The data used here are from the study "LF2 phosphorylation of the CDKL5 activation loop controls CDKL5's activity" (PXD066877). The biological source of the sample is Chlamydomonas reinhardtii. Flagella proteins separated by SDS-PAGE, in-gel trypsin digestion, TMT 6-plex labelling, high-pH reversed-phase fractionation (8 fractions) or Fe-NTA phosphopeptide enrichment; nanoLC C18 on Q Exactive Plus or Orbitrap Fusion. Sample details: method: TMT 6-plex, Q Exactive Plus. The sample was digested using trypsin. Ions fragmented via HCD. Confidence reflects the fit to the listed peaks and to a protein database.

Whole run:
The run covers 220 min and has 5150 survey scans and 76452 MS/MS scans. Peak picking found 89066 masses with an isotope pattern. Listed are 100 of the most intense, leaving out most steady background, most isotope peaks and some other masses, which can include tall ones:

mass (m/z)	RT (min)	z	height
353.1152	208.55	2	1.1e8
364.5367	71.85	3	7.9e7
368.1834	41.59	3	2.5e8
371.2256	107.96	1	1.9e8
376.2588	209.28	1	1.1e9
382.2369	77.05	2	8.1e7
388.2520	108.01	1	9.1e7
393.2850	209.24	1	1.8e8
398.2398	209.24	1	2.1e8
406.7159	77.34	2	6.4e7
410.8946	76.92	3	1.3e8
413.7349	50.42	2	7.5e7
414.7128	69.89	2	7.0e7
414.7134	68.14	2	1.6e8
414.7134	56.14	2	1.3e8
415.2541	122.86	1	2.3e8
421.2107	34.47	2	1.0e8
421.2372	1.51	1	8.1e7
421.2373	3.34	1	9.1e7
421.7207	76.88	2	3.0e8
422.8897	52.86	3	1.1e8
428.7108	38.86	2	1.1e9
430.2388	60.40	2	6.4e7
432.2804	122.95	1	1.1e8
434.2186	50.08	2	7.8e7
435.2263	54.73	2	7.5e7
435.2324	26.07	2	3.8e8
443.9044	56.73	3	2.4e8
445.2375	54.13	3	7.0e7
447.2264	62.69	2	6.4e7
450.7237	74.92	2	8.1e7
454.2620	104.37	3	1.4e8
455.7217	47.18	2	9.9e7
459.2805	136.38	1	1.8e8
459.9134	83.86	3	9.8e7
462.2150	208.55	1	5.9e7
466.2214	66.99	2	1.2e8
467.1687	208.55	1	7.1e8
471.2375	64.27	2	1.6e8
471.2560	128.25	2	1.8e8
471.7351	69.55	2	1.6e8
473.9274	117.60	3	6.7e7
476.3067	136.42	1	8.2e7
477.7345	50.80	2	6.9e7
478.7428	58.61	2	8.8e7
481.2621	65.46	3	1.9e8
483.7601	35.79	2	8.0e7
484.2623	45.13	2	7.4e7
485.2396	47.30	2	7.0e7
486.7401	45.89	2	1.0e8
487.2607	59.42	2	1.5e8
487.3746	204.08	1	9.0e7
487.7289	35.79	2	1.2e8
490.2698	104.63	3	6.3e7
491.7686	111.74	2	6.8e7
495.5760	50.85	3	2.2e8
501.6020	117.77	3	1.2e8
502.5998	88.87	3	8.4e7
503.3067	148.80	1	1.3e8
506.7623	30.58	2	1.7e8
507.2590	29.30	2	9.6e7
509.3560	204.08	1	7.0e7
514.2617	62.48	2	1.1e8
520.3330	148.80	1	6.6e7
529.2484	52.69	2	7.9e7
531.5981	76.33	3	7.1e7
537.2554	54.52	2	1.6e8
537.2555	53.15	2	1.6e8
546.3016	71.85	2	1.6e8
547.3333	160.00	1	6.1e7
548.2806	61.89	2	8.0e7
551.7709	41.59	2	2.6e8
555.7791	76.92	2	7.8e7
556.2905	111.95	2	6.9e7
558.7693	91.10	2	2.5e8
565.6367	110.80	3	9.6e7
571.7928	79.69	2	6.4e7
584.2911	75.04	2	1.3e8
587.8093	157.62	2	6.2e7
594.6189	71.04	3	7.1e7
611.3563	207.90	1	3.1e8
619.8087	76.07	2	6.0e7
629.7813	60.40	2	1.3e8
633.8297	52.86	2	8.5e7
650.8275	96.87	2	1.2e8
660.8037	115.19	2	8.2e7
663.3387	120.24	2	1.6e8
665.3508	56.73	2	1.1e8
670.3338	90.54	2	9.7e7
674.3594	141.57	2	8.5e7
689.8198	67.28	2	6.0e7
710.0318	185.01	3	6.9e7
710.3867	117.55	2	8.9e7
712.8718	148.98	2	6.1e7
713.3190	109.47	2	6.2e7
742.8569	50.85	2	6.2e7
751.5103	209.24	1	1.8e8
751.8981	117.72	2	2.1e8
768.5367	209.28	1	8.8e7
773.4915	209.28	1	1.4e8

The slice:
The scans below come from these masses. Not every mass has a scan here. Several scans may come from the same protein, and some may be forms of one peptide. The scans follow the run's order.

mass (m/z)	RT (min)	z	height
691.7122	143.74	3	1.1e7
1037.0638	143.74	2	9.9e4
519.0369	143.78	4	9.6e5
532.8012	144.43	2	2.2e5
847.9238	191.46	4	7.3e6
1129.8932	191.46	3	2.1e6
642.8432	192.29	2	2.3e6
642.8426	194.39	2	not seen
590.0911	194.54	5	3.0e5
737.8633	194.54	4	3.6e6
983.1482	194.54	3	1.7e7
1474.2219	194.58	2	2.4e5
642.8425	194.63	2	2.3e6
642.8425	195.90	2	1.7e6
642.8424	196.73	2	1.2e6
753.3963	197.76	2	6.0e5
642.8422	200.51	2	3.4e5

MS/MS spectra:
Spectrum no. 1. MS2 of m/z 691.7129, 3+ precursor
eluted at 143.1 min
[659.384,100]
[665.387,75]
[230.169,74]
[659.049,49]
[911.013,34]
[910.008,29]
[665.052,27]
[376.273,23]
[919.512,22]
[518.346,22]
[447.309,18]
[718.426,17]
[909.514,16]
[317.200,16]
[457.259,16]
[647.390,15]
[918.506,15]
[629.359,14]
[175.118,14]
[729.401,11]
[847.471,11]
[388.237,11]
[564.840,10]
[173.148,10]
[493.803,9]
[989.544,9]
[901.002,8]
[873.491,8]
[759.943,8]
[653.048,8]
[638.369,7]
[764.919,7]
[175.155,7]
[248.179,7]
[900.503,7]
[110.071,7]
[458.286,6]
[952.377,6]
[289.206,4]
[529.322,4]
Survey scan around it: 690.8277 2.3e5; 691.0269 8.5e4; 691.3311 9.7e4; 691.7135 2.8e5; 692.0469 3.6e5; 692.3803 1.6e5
Candidate: [TMT6plex]-SAS[Phospho]TK[TMT6plex]AAAEAEAAK[TMT6plex], probability 0.95
Protein: AAA+ ATPase domain-containing protein (CHLRE_17g747247v5, A0A2K3CS49)
Peaks accounted for: 230.169 = cleaved tag, 289.206 = a1, 317.200 = b1, 376.273 = y1, 388.237 = b2, 447.309 = y2, 457.259 = b3-H3PO4, 458.286 = b5-H3PO4^2, 493.803 = b6-H3PO4^2, 518.346 = y3, 529.322 = b7-H3PO4^2, 564.840 = b8-H3PO4^2, 629.359 = b9-H3PO4^2, 647.390 = y4, 659.049 = precursor-H3PO4^3, 659.384 = precursor-H3PO4^3 13C, 718.426 = y5, 729.401 = b11-H3PO4^2, 759.943 = y11^2, 764.919 = b12-H3PO4^2, 847.471 = y6, 918.506 = y7, 989.544 = y8

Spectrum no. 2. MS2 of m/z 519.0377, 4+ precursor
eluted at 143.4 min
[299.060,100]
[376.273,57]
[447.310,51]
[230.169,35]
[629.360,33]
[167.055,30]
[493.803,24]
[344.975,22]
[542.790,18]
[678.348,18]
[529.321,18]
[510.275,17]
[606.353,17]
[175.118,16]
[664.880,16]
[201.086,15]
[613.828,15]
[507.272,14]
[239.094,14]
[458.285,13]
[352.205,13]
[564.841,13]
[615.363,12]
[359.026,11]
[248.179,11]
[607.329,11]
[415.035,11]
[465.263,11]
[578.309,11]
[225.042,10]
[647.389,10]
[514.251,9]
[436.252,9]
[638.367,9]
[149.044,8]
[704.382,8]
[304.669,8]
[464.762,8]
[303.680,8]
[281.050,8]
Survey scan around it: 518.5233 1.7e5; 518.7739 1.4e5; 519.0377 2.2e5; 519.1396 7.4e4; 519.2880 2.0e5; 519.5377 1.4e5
Candidate: [TMT6plex]-S[Phospho]ASTK[TMT6plex]AAAEAEAAK[TMT6plex], probability 0.50; or [TMT6plex]-SAS[Phospho]TK[TMT6plex]AAAEAEAAK[TMT6plex], probability 0.35; or [TMT6plex]-SAST[Phospho]K[TMT6plex]AAAEAEAAK[TMT6plex], probability 0.15
Protein: AAA+ ATPase domain-containing protein (CHLRE_17g747247v5, A0A2K3CS49)
Fragments explained for the first candidate: 201.086 = internal AE, 230.169 = cleaved tag, 376.273 = y1, 447.310 = y2, 458.285 = b5-H3PO4^2, 493.803 = b6-H3PO4^2, 507.272 = b5^2, 529.321 = b7-H3PO4^2, 542.790 = b6^2, 564.841 = b8-H3PO4^2, 578.309 = b7^2, 613.828 = b8^2, 629.360 = b9-H3PO4^2, 647.389 = y4, 664.880 = b10-H3PO4^2, 678.348 = b9^2

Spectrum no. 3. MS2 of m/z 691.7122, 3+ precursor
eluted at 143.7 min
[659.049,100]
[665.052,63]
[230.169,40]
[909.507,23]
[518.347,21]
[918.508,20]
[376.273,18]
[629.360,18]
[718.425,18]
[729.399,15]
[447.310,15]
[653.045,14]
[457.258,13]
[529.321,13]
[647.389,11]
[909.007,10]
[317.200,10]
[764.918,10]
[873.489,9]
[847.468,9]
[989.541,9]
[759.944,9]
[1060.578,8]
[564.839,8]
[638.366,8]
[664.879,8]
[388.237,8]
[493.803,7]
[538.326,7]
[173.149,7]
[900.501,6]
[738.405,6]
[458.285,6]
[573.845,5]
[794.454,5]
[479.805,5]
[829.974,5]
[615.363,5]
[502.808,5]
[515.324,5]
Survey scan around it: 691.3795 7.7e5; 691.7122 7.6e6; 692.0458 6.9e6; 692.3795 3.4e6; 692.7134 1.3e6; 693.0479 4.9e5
The same precursor as scan 1. The peaks in common include scan 1's y2, y3, y4, y5, y6, y7, y8 and y11^2.
Candidate: [TMT6plex]-SAS[Phospho]TK[TMT6plex]AAAEAEAAK[TMT6plex], probability 0.95
Protein: AAA+ ATPase domain-containing protein (CHLRE_17g747247v5, A0A2K3CS49)
Peaks accounted for: 230.169 = cleaved tag, 317.200 = b1, 376.273 = y1, 388.237 = b2, 447.310 = y2, 457.258 = b3-H3PO4, 458.285 = b5-H3PO4^2, 493.803 = b6-H3PO4^2, 518.347 = y3, 529.321 = b7-H3PO4^2, 564.839 = b8-H3PO4^2, 629.360 = b9-H3PO4^2, 647.389 = y4, 659.049 = precursor-H3PO4^3, 664.879 = b10-H3PO4^2, 718.425 = y5, 729.399 = b11-H3PO4^2, 759.944 = y11^2, 764.918 = b12-H3PO4^2, 794.454 = y12-H3PO4^2, 829.974 = y13-H3PO4^2, 847.468 = y6, 900.501 = y7-H2O, 918.508 = y7, 989.541 = y8, 1060.578 = y9

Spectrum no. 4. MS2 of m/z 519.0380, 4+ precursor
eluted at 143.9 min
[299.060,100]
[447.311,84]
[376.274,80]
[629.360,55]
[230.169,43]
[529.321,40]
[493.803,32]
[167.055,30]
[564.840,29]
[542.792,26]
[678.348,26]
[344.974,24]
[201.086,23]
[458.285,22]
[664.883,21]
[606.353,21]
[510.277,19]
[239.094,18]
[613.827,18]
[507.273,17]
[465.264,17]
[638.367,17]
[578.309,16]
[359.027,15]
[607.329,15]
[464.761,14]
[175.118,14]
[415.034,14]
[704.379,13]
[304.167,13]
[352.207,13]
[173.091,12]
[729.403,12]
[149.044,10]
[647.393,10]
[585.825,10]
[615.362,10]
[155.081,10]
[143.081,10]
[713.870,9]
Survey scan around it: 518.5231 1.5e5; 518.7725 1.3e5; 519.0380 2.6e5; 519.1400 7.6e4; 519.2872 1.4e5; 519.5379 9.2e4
Candidate: [TMT6plex]-S[Phospho]ASTK[TMT6plex]AAAEAEAAK[TMT6plex], probability 0.45; or [TMT6plex]-SAS[Phospho]TK[TMT6plex]AAAEAEAAK[TMT6plex], probability 0.40; or [TMT6plex]-SAST[Phospho]K[TMT6plex]AAAEAEAAK[TMT6plex], probability 0.15
Protein: AAA+ ATPase domain-containing protein (CHLRE_17g747247v5, A0A2K3CS49)
Fragments explained for the first candidate: 143.081 = internal AA, 173.091 = internal AE-CO, 201.086 = internal AE, 230.169 = cleaved tag, 376.274 = y1, 447.311 = y2, 458.285 = b5-H3PO4^2, 493.803 = b6-H3PO4^2, 507.273 = b5^2, 529.321 = b7-H3PO4^2, 542.792 = b6^2, 564.840 = b8-H3PO4^2, 578.309 = b7^2, 613.827 = b8^2, 629.360 = b9-H3PO4^2, 647.393 = y4, 664.883 = b10-H3PO4^2, 678.348 = b9^2, 713.870 = b10^2, 729.403 = b11-H3PO4^2

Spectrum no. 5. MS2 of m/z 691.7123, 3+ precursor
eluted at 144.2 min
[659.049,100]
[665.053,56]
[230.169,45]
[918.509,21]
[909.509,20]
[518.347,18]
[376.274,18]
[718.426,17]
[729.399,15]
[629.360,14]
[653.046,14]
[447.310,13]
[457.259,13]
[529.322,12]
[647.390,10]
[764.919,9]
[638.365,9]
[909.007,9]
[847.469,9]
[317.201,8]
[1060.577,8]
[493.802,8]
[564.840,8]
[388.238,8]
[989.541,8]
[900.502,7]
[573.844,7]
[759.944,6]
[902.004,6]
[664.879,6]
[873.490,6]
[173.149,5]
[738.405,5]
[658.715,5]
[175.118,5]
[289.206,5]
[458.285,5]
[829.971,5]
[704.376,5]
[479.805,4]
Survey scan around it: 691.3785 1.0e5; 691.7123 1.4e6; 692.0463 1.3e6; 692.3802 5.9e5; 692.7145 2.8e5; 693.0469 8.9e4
Same precursor as scan 3. The peaks in common include scan 3's y3, y4, y5, y6, y7, y8, y9 and y11^2.
Candidate: [TMT6plex]-SAS[Phospho]TK[TMT6plex]AAAEAEAAK[TMT6plex], probability 0.98
Protein: AAA+ ATPase domain-containing protein (CHLRE_17g747247v5, A0A2K3CS49)
Peaks accounted for: 230.169 = cleaved tag, 289.206 = a1, 317.201 = b1, 376.274 = y1, 388.238 = b2, 447.310 = y2, 457.259 = b3-H3PO4, 458.285 = b5-H3PO4^2, 493.802 = b6-H3PO4^2, 518.347 = y3, 529.322 = b7-H3PO4^2, 564.840 = b8-H3PO4^2, 629.360 = b9-H3PO4^2, 647.390 = y4, 659.049 = precursor-H3PO4^3, 664.879 = b10-H3PO4^2, 718.426 = y5, 729.399 = b11-H3PO4^2, 759.944 = y11^2, 764.919 = b12-H3PO4^2, 829.971 = y13-H3PO4^2, 847.469 = y6, 900.502 = y7-H2O, 918.509 = y7, 989.541 = y8, 1060.577 = y9

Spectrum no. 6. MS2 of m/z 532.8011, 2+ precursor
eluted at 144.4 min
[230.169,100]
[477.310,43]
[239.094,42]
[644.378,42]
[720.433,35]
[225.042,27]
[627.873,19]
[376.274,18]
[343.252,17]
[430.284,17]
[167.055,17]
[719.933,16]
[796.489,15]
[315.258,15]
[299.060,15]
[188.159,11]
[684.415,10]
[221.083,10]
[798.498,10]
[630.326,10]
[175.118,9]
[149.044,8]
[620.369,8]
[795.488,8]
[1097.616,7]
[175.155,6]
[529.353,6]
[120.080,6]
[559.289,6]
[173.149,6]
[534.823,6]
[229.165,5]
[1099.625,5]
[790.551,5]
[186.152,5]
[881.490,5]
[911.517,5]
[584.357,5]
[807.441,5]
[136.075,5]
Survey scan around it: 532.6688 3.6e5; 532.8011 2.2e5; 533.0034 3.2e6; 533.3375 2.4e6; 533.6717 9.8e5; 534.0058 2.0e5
Candidate: [TMT6plex]-EAEALFR, probability 0.90
Protein: AAA+ ATPase domain-containing protein (CHLRE_17g747247v5, A0A2K3CS49)
Peaks accounted for: 120.080 = imm. F, 175.118 = y1, 230.169 = cleaved tag, 559.289 = b3, 630.326 = b4
Probable second peptide in the scan: [TMT6plex]-LSVDYGK[TMT6plex]K[TMT6plex] [z=3] - 376.274 = y1, 430.284 = b2, 529.353 = b3, 644.378 = b4, 790.551 = y3, 807.441 = b5

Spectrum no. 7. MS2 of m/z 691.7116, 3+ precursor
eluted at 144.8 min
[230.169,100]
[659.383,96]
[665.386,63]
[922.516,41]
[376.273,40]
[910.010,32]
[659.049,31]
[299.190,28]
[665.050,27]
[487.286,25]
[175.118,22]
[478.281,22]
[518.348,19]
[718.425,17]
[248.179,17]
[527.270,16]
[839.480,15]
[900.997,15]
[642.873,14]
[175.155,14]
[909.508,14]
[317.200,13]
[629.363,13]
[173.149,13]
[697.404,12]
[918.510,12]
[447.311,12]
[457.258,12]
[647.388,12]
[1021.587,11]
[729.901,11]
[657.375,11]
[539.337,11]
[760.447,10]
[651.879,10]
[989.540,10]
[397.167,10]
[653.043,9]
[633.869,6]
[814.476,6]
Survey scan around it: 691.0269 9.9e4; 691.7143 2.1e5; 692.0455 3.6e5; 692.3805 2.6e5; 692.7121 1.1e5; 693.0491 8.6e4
Same precursor as scan 3. A modification may sit on another residue here, which would move the fragments between the two sites. Recurring here: scan 3's y1, y2, y3, y4, y5, y7 and y8.
Candidate: [TMT6plex]-S[Phospho]ASTK[TMT6plex]AAAEAEAAK[TMT6plex], probability 0.55; or [TMT6plex]-SAS[Phospho]TK[TMT6plex]AAAEAEAAK[TMT6plex], probability 0.40; or [TMT6plex]-SAST[Phospho]K[TMT6plex]AAAEAEAAK[TMT6plex], probability 0.05
Protein: AAA+ ATPase domain-containing protein (CHLRE_17g747247v5, A0A2K3CS49)
Fragments explained for the first candidate: 230.169 = cleaved tag, 376.273 = y1, 397.167 = b1, 447.311 = y2, 457.258 = b3-H3PO4, 518.348 = y3, 629.363 = b9-H3PO4^2, 647.388 = y4, 659.049 = precursor-H3PO4^3, 718.425 = y5, 918.510 = y7, 989.540 = y8

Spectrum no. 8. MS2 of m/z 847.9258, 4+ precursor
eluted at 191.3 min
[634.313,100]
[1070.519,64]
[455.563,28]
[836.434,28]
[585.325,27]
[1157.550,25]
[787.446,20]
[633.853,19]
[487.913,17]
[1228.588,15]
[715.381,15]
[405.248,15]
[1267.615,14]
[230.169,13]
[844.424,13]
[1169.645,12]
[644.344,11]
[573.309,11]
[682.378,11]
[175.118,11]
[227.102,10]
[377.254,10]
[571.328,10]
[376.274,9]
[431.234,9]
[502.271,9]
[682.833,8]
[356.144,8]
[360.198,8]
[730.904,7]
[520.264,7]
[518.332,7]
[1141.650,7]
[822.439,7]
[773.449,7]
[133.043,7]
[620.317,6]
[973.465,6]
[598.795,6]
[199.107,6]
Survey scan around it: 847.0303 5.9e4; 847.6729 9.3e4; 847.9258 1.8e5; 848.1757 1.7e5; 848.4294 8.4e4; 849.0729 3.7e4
Candidate: [TMT6plex]-TS[Phospho]PRLSTSGAPPPILSGC[Carbamidomethyl]AASPEEAAAAAGQR as its M+1 isotope, probability 0.35; or [TMT6plex]-T[Phospho]SPRLSTSGAPPPILSGC[Carbamidomethyl]AASPEEAAAAAGQR as its M+1 isotope, probability 0.15; or [TMT6plex]-TSPRLS[Phospho]TSGAPPPILSGC[Carbamidomethyl]AASPEEAAAAAGQR as its M+1 isotope, probability 0.15; or [TMT6plex]-TSPRLSTS[Phospho]GAPPPILSGC[Carbamidomethyl]AASPEEAAAAAGQR as its M+1 isotope, probability 0.10; or anything else, probability 0.25
Protein: AAA+ ATPase domain-containing protein (CHLRE_17g747247v5, A0A2K3CS49), if the peptide is right
Fragments explained for the first candidate: 133.043 = imm. C(cam), 175.118 = y1, 199.107 = internal PE-CO, 227.102 = internal PE, 230.169 = cleaved tag, 356.144 = internal PEE, 360.198 = y3, 405.248 = internal PPPI, 431.234 = y4, 502.271 = y5, 518.332 = internal PPPIL, 573.309 = y6, 585.325 = b10-H3PO4^2, 598.795 = b9^2, 633.853 = b11-H3PO4^2, 634.313 = b10^2, 644.344 = y7, 682.378 = b12-H3PO4^2, 682.833 = b11^2, 715.381 = y8, 730.904 = b13-H3PO4^2, 787.446 = b14-H3PO4^2, 836.434 = b14^2, 844.424 = y9, 973.465 = y10, 1070.519 = y11, 1157.550 = y12, 1169.645 = b10-H3PO4, 1228.588 = y13, 1267.615 = b10

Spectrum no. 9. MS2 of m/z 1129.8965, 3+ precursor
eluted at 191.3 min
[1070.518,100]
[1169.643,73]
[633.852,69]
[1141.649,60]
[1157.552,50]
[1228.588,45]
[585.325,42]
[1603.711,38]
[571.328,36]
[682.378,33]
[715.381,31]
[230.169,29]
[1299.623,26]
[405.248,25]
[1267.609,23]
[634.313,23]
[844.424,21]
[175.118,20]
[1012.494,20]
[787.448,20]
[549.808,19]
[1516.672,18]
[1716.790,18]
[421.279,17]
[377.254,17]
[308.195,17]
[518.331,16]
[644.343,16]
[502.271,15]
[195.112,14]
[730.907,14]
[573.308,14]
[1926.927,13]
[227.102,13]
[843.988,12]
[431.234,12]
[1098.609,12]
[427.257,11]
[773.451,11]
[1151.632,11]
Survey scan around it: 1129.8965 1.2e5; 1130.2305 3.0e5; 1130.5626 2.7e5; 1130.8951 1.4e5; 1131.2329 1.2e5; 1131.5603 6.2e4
Candidate: [TMT6plex]-T[Phospho]SPRLSTSGAPPPILSGC[Carbamidomethyl]AASPEEAAAAAGQR, probability 0.50; or [TMT6plex]-TS[Phospho]PRLSTSGAPPPILSGC[Carbamidomethyl]AASPEEAAAAAGQR, probability 0.25; or [TMT6plex]-TSPRLS[Phospho]TSGAPPPILSGC[Carbamidomethyl]AASPEEAAAAAGQR, probability 0.20
Protein: AAA+ ATPase domain-containing protein (CHLRE_17g747247v5, A0A2K3CS49)
Fragments explained for the first candidate: 175.118 = y1, 195.112 = internal PP, 227.102 = internal PE, 230.169 = cleaved tag, 308.195 = internal PPI, 405.248 = internal PPPI, 421.279 = internal PPIL, 427.257 = b6-H3PO4^2, 431.234 = y4, 502.271 = y5, 518.331 = internal PPPIL, 549.808 = b9-H3PO4^2, 573.308 = y6, 585.325 = b10-H3PO4^2, 633.852 = b11-H3PO4^2, 634.313 = b10^2, 644.343 = y7, 682.378 = b12-H3PO4^2, 715.381 = y8, 730.907 = b13-H3PO4^2, 787.448 = b14-H3PO4^2, 843.988 = b15-H3PO4^2, 844.424 = y9, 1012.494 = y21^2, 1070.518 = y11, 1098.609 = b9-H3PO4, 1157.552 = y12, 1169.643 = b10-H3PO4, 1228.588 = y13, 1267.609 = b10, 1299.623 = y14, 1516.672 = y16, 1603.711 = y17, 1716.790 = y18, 1926.927 = y20

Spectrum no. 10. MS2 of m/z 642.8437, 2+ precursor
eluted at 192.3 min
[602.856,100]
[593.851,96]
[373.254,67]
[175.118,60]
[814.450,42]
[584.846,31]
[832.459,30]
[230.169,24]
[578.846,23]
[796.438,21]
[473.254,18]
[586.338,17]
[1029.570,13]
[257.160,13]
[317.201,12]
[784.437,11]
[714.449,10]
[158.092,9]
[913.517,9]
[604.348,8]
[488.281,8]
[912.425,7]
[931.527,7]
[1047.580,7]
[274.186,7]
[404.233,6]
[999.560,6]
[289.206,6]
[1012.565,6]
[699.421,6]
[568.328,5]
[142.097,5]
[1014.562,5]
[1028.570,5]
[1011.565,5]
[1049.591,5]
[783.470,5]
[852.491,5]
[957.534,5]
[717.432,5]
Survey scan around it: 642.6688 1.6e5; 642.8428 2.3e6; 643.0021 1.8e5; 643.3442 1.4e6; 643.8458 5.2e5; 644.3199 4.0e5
Candidate: [TMT6plex]-SSS[Phospho]LLDVVR, probability 0.99
Protein: AAA+ ATPase domain-containing protein (CHLRE_17g747247v5, A0A2K3CS49)
Peaks accounted for: 158.092 = y1-NH3, 175.118 = y1, 230.169 = cleaved tag, 257.160 = y2-NH3, 274.186 = y2, 289.206 = a1, 317.201 = b1, 373.254 = y3, 404.233 = b2, 473.254 = b3-H3PO4, 488.281 = y4, 586.338 = b4-H3PO4, 593.851 = precursor-H3PO4^2, 699.421 = b5-H3PO4, 714.449 = y6, 783.470 = y7-H3PO4, 814.450 = b6-H3PO4, 912.425 = b6, 913.517 = b7-H3PO4

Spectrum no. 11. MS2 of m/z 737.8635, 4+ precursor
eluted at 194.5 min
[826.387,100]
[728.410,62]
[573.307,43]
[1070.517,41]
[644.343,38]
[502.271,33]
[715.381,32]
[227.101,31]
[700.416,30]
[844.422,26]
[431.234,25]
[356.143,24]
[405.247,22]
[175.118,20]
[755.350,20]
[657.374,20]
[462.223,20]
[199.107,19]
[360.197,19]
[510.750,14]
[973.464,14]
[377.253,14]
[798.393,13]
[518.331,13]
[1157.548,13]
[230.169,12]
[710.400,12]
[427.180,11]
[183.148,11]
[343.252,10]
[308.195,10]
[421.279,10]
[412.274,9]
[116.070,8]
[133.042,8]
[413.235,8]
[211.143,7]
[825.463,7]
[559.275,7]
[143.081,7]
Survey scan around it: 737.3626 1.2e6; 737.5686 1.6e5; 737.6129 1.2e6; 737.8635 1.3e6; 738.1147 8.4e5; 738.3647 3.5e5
Candidate: [TMT6plex]-LS[Phospho]TSGAPPPILSGC[Carbamidomethyl]AASPEEAAAAAGQR as its M+2 isotope, probability 0.70; or [TMT6plex]-LST[Phospho]SGAPPPILSGC[Carbamidomethyl]AASPEEAAAAAGQR as its M+2 isotope, probability 0.15; or [TMT6plex]-LSTS[Phospho]GAPPPILSGC[Carbamidomethyl]AASPEEAAAAAGQR as its M+2 isotope, probability 0.10
Protein: AAA+ ATPase domain-containing protein (CHLRE_17g747247v5, A0A2K3CS49)
Fragments explained for the first candidate: 133.042 = imm. C(cam), 143.081 = internal AA, 175.118 = y1, 183.148 = internal PI-CO, 199.107 = internal PE-CO, 211.143 = internal PI, 227.101 = internal PE, 230.169 = cleaved tag, 308.195 = internal PPI, 343.252 = b1, 356.143 = internal PEE, 360.197 = y3, 405.247 = internal PPPI, 412.274 = b2-H3PO4, 421.279 = internal PPIL, 427.180 = internal PEEA, 431.234 = y4, 502.271 = y5, 518.331 = internal PPPIL, 573.307 = y6, 644.343 = y7, 657.374 = b5-H3PO4, 715.381 = y8, 728.410 = b6-H3PO4, 755.350 = b5, 798.393 = a6, 825.463 = b7-H3PO4, 826.387 = b6, 844.422 = y9, 973.464 = y10, 1070.517 = y11, 1157.548 = y12

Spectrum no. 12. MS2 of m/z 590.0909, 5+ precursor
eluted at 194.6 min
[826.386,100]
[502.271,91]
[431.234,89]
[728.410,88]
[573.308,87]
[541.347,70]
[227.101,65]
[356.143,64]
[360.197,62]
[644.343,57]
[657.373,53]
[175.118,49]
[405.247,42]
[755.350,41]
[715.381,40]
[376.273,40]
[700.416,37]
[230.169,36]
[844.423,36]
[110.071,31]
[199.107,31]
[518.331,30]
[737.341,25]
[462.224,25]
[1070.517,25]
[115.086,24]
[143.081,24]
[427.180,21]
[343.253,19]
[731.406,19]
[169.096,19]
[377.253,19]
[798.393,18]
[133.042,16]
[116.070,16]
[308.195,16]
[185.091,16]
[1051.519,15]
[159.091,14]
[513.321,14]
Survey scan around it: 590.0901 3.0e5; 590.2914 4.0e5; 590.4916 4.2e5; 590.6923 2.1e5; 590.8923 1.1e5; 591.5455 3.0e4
Candidate: [TMT6plex]-LS[Phospho]TSGAPPPILSGC[Carbamidomethyl]AASPEEAAAAAGQR, probability 0.50; or [TMT6plex]-LST[Phospho]SGAPPPILSGC[Carbamidomethyl]AASPEEAAAAAGQR, probability 0.35; or anything else, probability 0.15
Protein: AAA+ ATPase domain-containing protein (CHLRE_17g747247v5, A0A2K3CS49)
Fragments explained for the first candidate: 115.086 = internal AA-CO, 133.042 = imm. C(cam), 143.081 = internal AA, 169.096 = internal AP, 175.118 = y1, 185.091 = internal SP, 199.107 = internal PE-CO, 227.101 = internal PE, 230.169 = cleaved tag, 308.195 = internal PPI, 343.253 = b1, 356.143 = internal PEE, 360.197 = y3, 405.247 = internal PPPI, 427.180 = internal PEEA, 431.234 = y4, 502.271 = y5, 513.321 = b3-H3PO4, 518.331 = internal PPPIL, 573.308 = y6, 644.343 = y7, 657.373 = b5-H3PO4, 715.381 = y8, 728.410 = b6-H3PO4, 737.341 = b5-H2O, 755.350 = b5, 798.393 = a6, 826.386 = b6, 844.423 = y9, 1070.517 = y11

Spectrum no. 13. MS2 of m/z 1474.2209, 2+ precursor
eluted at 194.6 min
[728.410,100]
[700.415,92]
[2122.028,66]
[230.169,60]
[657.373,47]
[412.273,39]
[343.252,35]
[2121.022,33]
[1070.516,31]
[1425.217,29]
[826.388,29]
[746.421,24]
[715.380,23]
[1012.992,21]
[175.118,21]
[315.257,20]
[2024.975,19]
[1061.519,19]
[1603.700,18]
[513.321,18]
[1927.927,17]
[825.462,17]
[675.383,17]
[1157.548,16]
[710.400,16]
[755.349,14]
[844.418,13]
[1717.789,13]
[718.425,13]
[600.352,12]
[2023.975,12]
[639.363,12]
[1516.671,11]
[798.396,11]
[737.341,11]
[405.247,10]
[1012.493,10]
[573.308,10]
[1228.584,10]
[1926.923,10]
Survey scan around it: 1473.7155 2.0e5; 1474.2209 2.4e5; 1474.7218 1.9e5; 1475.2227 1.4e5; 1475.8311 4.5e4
Candidate: [TMT6plex]-LS[Phospho]TSGAPPPILSGC[Carbamidomethyl]AASPEEAAAAAGQR as its M+1 isotope, probability 0.85; or [TMT6plex]-LST[Phospho]SGAPPPILSGC[Carbamidomethyl]AASPEEAAAAAGQR as its M+1 isotope, probability 0.10; or [TMT6plex]-LSTS[Phospho]GAPPPILSGC[Carbamidomethyl]AASPEEAAAAAGQR as its M+1 isotope, probability 0.05
Protein: AAA+ ATPase domain-containing protein (CHLRE_17g747247v5, A0A2K3CS49)
Fragments explained for the first candidate: 175.118 = y1, 230.169 = cleaved tag, 315.257 = a1, 343.252 = b1, 405.247 = internal PPPI, 412.273 = b2-H3PO4, 513.321 = b3-H3PO4, 573.308 = y6, 600.352 = b4-H3PO4, 657.373 = b5-H3PO4, 715.380 = y8, 728.410 = b6-H3PO4, 737.341 = b5-H2O, 755.349 = b5, 798.396 = a6, 825.462 = b7-H3PO4, 826.388 = b6, 844.418 = y9, 1012.493 = y21^2, 1012.992 = y21^2 13C, 1070.516 = y11, 1157.548 = y12, 1228.584 = y13, 1516.671 = y16, 1603.700 = y17, 1926.923 = y20, 1927.927 = y20 13C, 2023.975 = y21, 2024.975 = y21 13C, 2121.022 = y22, 2122.028 = y22 13C

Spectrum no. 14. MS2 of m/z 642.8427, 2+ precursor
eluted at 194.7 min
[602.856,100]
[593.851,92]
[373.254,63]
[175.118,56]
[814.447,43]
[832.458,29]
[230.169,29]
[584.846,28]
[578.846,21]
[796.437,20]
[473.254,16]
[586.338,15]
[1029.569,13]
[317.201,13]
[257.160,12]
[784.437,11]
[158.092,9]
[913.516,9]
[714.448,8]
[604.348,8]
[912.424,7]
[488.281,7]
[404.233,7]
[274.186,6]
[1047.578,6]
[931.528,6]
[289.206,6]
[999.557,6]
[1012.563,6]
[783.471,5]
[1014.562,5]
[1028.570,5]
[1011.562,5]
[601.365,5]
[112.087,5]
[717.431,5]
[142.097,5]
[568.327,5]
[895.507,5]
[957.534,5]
Same precursor as scan 10, but 2 min later. The peaks in common include that scan's b1, b2, b6, y1, y2, y3, y4 and y6.
Candidate: [TMT6plex]-SSS[Phospho]LLDVVR, probability 0.99
Protein: AAA+ ATPase domain-containing protein (CHLRE_17g747247v5, A0A2K3CS49)
Peaks accounted for: 112.087 = imm. R-NH3, 158.092 = y1-NH3, 175.118 = y1, 230.169 = cleaved tag, 257.160 = y2-NH3, 274.186 = y2, 289.206 = a1, 317.201 = b1, 373.254 = y3, 404.233 = b2, 473.254 = b3-H3PO4, 488.281 = y4, 586.338 = b4-H3PO4, 593.851 = precursor-H3PO4^2, 601.365 = y5, 714.448 = y6, 783.471 = y7-H3PO4, 814.447 = b6-H3PO4, 912.424 = b6, 913.516 = b7-H3PO4

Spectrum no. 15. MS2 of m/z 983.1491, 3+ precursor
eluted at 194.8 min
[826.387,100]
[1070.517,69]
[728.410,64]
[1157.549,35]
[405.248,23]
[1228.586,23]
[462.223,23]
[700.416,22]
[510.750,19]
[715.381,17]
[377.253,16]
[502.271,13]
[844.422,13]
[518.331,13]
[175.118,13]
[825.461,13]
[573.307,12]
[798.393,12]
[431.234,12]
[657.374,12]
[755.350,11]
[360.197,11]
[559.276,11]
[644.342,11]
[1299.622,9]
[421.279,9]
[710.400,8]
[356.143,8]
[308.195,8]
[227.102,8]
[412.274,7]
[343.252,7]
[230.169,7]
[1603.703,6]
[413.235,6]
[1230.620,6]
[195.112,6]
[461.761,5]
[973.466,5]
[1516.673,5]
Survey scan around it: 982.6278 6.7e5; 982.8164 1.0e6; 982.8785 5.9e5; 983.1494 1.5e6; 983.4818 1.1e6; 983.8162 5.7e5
Candidate: [TMT6plex]-LS[Phospho]TSGAPPPILSGC[Carbamidomethyl]AASPEEAAAAAGQR as its M+1 isotope, probability 0.70; or [TMT6plex]-LSTS[Phospho]GAPPPILSGC[Carbamidomethyl]AASPEEAAAAAGQR as its M+1 isotope, probability 0.15; or [TMT6plex]-LST[Phospho]SGAPPPILSGC[Carbamidomethyl]AASPEEAAAAAGQR as its M+1 isotope, probability 0.10
Protein: AAA+ ATPase domain-containing protein (CHLRE_17g747247v5, A0A2K3CS49)
Fragments explained for the first candidate: 175.118 = y1, 195.112 = internal PP, 227.102 = internal PE, 230.169 = cleaved tag, 308.195 = internal PPI, 343.252 = b1, 356.143 = internal PEE, 360.197 = y3, 405.248 = internal PPPI, 412.274 = b2-H3PO4, 421.279 = internal PPIL, 431.234 = y4, 502.271 = y5, 518.331 = internal PPPIL, 573.307 = y6, 644.342 = y7, 657.374 = b5-H3PO4, 715.381 = y8, 728.410 = b6-H3PO4, 755.350 = b5, 798.393 = a6, 825.461 = b7-H3PO4, 826.387 = b6, 844.422 = y9, 973.466 = y10, 1070.517 = y11, 1157.549 = y12, 1228.586 = y13, 1230.620 = b10, 1299.622 = y14, 1516.673 = y16, 1603.703 = y17

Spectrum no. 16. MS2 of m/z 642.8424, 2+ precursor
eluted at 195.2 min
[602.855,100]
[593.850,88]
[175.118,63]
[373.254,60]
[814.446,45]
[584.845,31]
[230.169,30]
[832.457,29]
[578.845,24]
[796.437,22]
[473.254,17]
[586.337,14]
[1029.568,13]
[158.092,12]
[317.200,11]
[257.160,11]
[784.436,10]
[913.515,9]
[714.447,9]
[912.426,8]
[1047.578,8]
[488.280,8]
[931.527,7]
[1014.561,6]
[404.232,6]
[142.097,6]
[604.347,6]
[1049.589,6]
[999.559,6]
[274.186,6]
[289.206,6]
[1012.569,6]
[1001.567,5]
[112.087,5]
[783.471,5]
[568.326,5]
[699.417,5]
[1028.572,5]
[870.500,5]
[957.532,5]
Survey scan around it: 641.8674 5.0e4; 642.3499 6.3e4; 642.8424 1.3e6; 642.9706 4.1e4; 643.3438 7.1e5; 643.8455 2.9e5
Same precursor as scan 14. Recurring here: that scan's b1, b2, b6, y1, y2, y3, y4 and y6.
Candidate: [TMT6plex]-SSS[Phospho]LLDVVR, probability 0.98
Protein: AAA+ ATPase domain-containing protein (CHLRE_17g747247v5, A0A2K3CS49)
Peaks accounted for: 112.087 = imm. R-NH3, 158.092 = y1-NH3, 175.118 = y1, 230.169 = cleaved tag, 257.160 = y2-NH3, 274.186 = y2, 289.206 = a1, 317.200 = b1, 373.254 = y3, 404.232 = b2, 473.254 = b3-H3PO4, 488.280 = y4, 586.337 = b4-H3PO4, 593.850 = precursor-H3PO4^2, 699.417 = b5-H3PO4, 714.447 = y6, 783.471 = y7-H3PO4, 814.446 = b6-H3PO4, 870.500 = y8-H3PO4, 912.426 = b6, 913.515 = b7-H3PO4

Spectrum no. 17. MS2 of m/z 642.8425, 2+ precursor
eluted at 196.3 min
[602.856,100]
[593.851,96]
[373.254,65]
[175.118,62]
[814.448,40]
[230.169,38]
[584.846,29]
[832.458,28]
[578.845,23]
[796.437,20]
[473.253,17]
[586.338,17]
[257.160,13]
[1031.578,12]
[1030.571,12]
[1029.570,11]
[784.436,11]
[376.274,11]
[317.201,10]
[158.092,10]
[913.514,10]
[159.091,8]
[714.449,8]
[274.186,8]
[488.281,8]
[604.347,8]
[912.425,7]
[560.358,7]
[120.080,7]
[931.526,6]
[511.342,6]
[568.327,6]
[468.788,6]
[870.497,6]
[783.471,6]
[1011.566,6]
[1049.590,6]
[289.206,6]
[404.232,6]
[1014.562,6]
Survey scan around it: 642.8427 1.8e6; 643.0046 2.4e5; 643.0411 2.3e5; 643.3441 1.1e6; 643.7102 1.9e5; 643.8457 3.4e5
The same precursor as scan 16. Shared peaks include that scan's b1, b2, b6, y1, y2, y3, y4 and y6.
Candidate: [TMT6plex]-SSS[Phospho]LLDVVR, probability 0.98
Protein: AAA+ ATPase domain-containing protein (CHLRE_17g747247v5, A0A2K3CS49)
Peaks accounted for: 158.092 = y1-NH3, 175.118 = y1, 230.169 = cleaved tag, 257.160 = y2-NH3, 274.186 = y2, 289.206 = a1, 317.201 = b1, 373.254 = y3, 404.232 = b2, 473.253 = b3-H3PO4, 488.281 = y4, 586.338 = b4-H3PO4, 593.851 = precursor-H3PO4^2, 714.449 = y6, 783.471 = y7-H3PO4, 814.448 = b6-H3PO4, 870.497 = y8-H3PO4, 912.425 = b6, 913.514 = b7-H3PO4

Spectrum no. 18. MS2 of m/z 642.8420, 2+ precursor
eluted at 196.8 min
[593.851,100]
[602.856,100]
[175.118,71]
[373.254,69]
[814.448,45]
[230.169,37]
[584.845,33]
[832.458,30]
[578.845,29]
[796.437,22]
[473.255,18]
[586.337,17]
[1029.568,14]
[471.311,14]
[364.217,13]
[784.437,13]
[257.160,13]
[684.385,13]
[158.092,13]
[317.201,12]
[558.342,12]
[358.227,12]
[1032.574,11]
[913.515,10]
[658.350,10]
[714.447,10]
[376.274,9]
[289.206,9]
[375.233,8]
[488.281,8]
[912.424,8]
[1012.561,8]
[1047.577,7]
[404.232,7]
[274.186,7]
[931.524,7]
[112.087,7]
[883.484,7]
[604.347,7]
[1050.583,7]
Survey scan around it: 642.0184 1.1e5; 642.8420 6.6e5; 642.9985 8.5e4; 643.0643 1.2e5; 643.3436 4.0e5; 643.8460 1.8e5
Same precursor as scan 16, but 2 min later. The peaks in common include that scan's b1, b2, b6, y1, y2, y3, y4 and y6.
Candidate: [TMT6plex]-SSS[Phospho]LLDVVR, probability 0.98
Protein: AAA+ ATPase domain-containing protein (CHLRE_17g747247v5, A0A2K3CS49)
Peaks accounted for: 112.087 = imm. R-NH3, 158.092 = y1-NH3, 175.118 = y1, 230.169 = cleaved tag, 257.160 = y2-NH3, 274.186 = y2, 289.206 = a1, 317.201 = b1, 373.254 = y3, 404.232 = b2, 473.255 = b3-H3PO4, 488.281 = y4, 586.337 = b4-H3PO4, 593.851 = precursor-H3PO4^2, 714.447 = y6, 814.448 = b6-H3PO4, 912.424 = b6, 913.515 = b7-H3PO4

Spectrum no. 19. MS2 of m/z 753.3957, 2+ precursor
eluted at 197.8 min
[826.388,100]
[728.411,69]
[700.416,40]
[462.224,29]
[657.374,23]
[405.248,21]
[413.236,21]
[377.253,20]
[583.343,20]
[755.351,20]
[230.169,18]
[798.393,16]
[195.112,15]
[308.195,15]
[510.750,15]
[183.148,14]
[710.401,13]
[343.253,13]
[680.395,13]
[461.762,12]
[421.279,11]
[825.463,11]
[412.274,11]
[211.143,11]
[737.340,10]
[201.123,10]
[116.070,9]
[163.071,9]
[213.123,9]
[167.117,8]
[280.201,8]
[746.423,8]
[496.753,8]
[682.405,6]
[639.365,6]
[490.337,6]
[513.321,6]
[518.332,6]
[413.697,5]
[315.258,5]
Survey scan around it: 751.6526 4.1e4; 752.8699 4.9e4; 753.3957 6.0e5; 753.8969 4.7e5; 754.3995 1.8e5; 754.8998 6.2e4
Candidate: [TMT6plex]-LS[Phospho]TSGAPPPILSG, probability 0.75; or [TMT6plex]-LST[Phospho]SGAPPPILSG, probability 0.20
Protein: AAA+ ATPase domain-containing protein (CHLRE_17g747247v5, A0A2K3CS49)
Fragments explained for the first candidate: 163.071 = y2, 167.117 = internal PP-CO, 183.148 = internal PI-CO, 195.112 = internal PP, 201.123 = internal LS, 211.143 = internal PI, 230.169 = cleaved tag, 308.195 = internal PPI, 315.258 = a1, 343.253 = b1, 405.248 = internal PPPI, 412.274 = b2-H3PO4, 421.279 = internal PPIL, 513.321 = b3-H3PO4, 518.332 = internal PPPIL, 583.343 = y6, 657.374 = b5-H3PO4, 680.395 = y7, 728.411 = b6-H3PO4, 737.340 = b5-H2O, 755.351 = b5, 798.393 = a6, 825.463 = b7-H3PO4, 826.388 = b6

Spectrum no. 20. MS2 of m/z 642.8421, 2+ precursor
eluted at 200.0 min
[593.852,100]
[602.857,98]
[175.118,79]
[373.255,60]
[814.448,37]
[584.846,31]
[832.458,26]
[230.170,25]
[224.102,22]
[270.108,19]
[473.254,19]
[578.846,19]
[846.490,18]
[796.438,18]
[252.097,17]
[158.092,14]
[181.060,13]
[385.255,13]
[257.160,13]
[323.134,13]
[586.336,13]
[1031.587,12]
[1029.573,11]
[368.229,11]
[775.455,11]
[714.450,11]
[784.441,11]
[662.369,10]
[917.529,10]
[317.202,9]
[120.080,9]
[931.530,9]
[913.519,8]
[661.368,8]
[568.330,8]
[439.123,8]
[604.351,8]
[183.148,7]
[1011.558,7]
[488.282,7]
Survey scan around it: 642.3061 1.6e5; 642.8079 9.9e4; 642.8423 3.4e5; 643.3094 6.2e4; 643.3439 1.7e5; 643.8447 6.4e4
The same precursor as scan 18, but 3 min later. Shared peaks include that scan's b1, y1, y3, y4 and y6.
Candidate: [TMT6plex]-SSS[Phospho]LLDVVR, probability 0.60; or [TMT6plex]-SS[Phospho]SLLDVVR, probability 0.35
Protein: AAA+ ATPase domain-containing protein (CHLRE_17g747247v5, A0A2K3CS49)
Fragments explained for the first candidate: 158.092 = y1-NH3, 175.118 = y1, 230.170 = cleaved tag, 257.160 = y2-NH3, 317.202 = b1, 373.255 = y3, 473.254 = b3-H3PO4, 488.282 = y4, 586.336 = b4-H3PO4, 593.852 = precursor-H3PO4^2, 714.450 = y6, 814.448 = b6-H3PO4, 913.519 = b7-H3PO4

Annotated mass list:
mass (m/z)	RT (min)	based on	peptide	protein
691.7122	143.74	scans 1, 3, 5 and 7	[TMT6plex]-SAS[Phospho]TK[TMT6plex]AAAEAEAAK[TMT6plex]	AAA+ ATPase domain-containing protein (A0A2K3CS49)
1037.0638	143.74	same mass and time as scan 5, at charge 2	[TMT6plex]-SAS[Phospho]TK[TMT6plex]AAAEAEAAK[TMT6plex]	AAA+ ATPase domain-containing protein (A0A2K3CS49)
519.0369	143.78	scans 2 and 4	[TMT6plex]-S[Phospho]ASTK[TMT6plex]AAAEAEAAK[TMT6plex] (site uncertain)	AAA+ ATPase domain-containing protein (A0A2K3CS49)
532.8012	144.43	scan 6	[TMT6plex]-EAEALFR	AAA+ ATPase domain-containing protein (A0A2K3CS49)
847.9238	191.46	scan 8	[TMT6plex]-TS[Phospho]PRLSTSGAPPPILSGC[Carbamidomethyl]AASPEEAAAAAGQR as its M+1 isotope (only a guess)	AAA+ ATPase domain-containing protein (A0A2K3CS49), if the peptide is right
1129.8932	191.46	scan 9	[TMT6plex]-T[Phospho]SPRLSTSGAPPPILSGC[Carbamidomethyl]AASPEEAAAAAGQR (site uncertain)	AAA+ ATPase domain-containing protein (A0A2K3CS49)
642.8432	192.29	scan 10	[TMT6plex]-SSS[Phospho]LLDVVR	AAA+ ATPase domain-containing protein (A0A2K3CS49)
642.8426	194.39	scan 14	[TMT6plex]-SSS[Phospho]LLDVVR	AAA+ ATPase domain-containing protein (A0A2K3CS49)
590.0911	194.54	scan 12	[TMT6plex]-LS[Phospho]TSGAPPPILSGC[Carbamidomethyl]AASPEEAAAAAGQR (site uncertain)	AAA+ ATPase domain-containing protein (A0A2K3CS49)
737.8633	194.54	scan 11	[TMT6plex]-LS[Phospho]TSGAPPPILSGC[Carbamidomethyl]AASPEEAAAAAGQR as its M+2 isotope (site uncertain)	AAA+ ATPase domain-containing protein (A0A2K3CS49)
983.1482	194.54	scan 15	[TMT6plex]-LS[Phospho]TSGAPPPILSGC[Carbamidomethyl]AASPEEAAAAAGQR as its M+1 isotope (site uncertain)	AAA+ ATPase domain-containing protein (A0A2K3CS49)
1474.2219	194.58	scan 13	[TMT6plex]-LS[Phospho]TSGAPPPILSGC[Carbamidomethyl]AASPEEAAAAAGQR as its M+1 isotope (site uncertain)	AAA+ ATPase domain-containing protein (A0A2K3CS49)
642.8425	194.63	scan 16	[TMT6plex]-SSS[Phospho]LLDVVR	AAA+ ATPase domain-containing protein (A0A2K3CS49)
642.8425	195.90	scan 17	[TMT6plex]-SSS[Phospho]LLDVVR	AAA+ ATPase domain-containing protein (A0A2K3CS49)
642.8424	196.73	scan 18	[TMT6plex]-SSS[Phospho]LLDVVR	AAA+ ATPase domain-containing protein (A0A2K3CS49)
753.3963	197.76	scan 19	[TMT6plex]-LS[Phospho]TSGAPPPILSG (site uncertain)	AAA+ ATPase domain-containing protein (A0A2K3CS49)
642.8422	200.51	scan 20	[TMT6plex]-SSS[Phospho]LLDVVR (site uncertain)	AAA+ ATPase domain-containing protein (A0A2K3CS49)

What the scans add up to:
- Scans 1, 2, 3, 4, 5, 6, 7, 9, 10, 11, 12, 13, 14, 15, 16, 17, 18, 19 and 20: 6 peptides of AAA+ ATPase domain-containing protein (CHLRE_17g747247v5, A0A2K3CS49). These scans cover residues 92-105, 173-181, 989-1020 and 1645-1651 of its 1846 residues. Scan 8 may belong here too.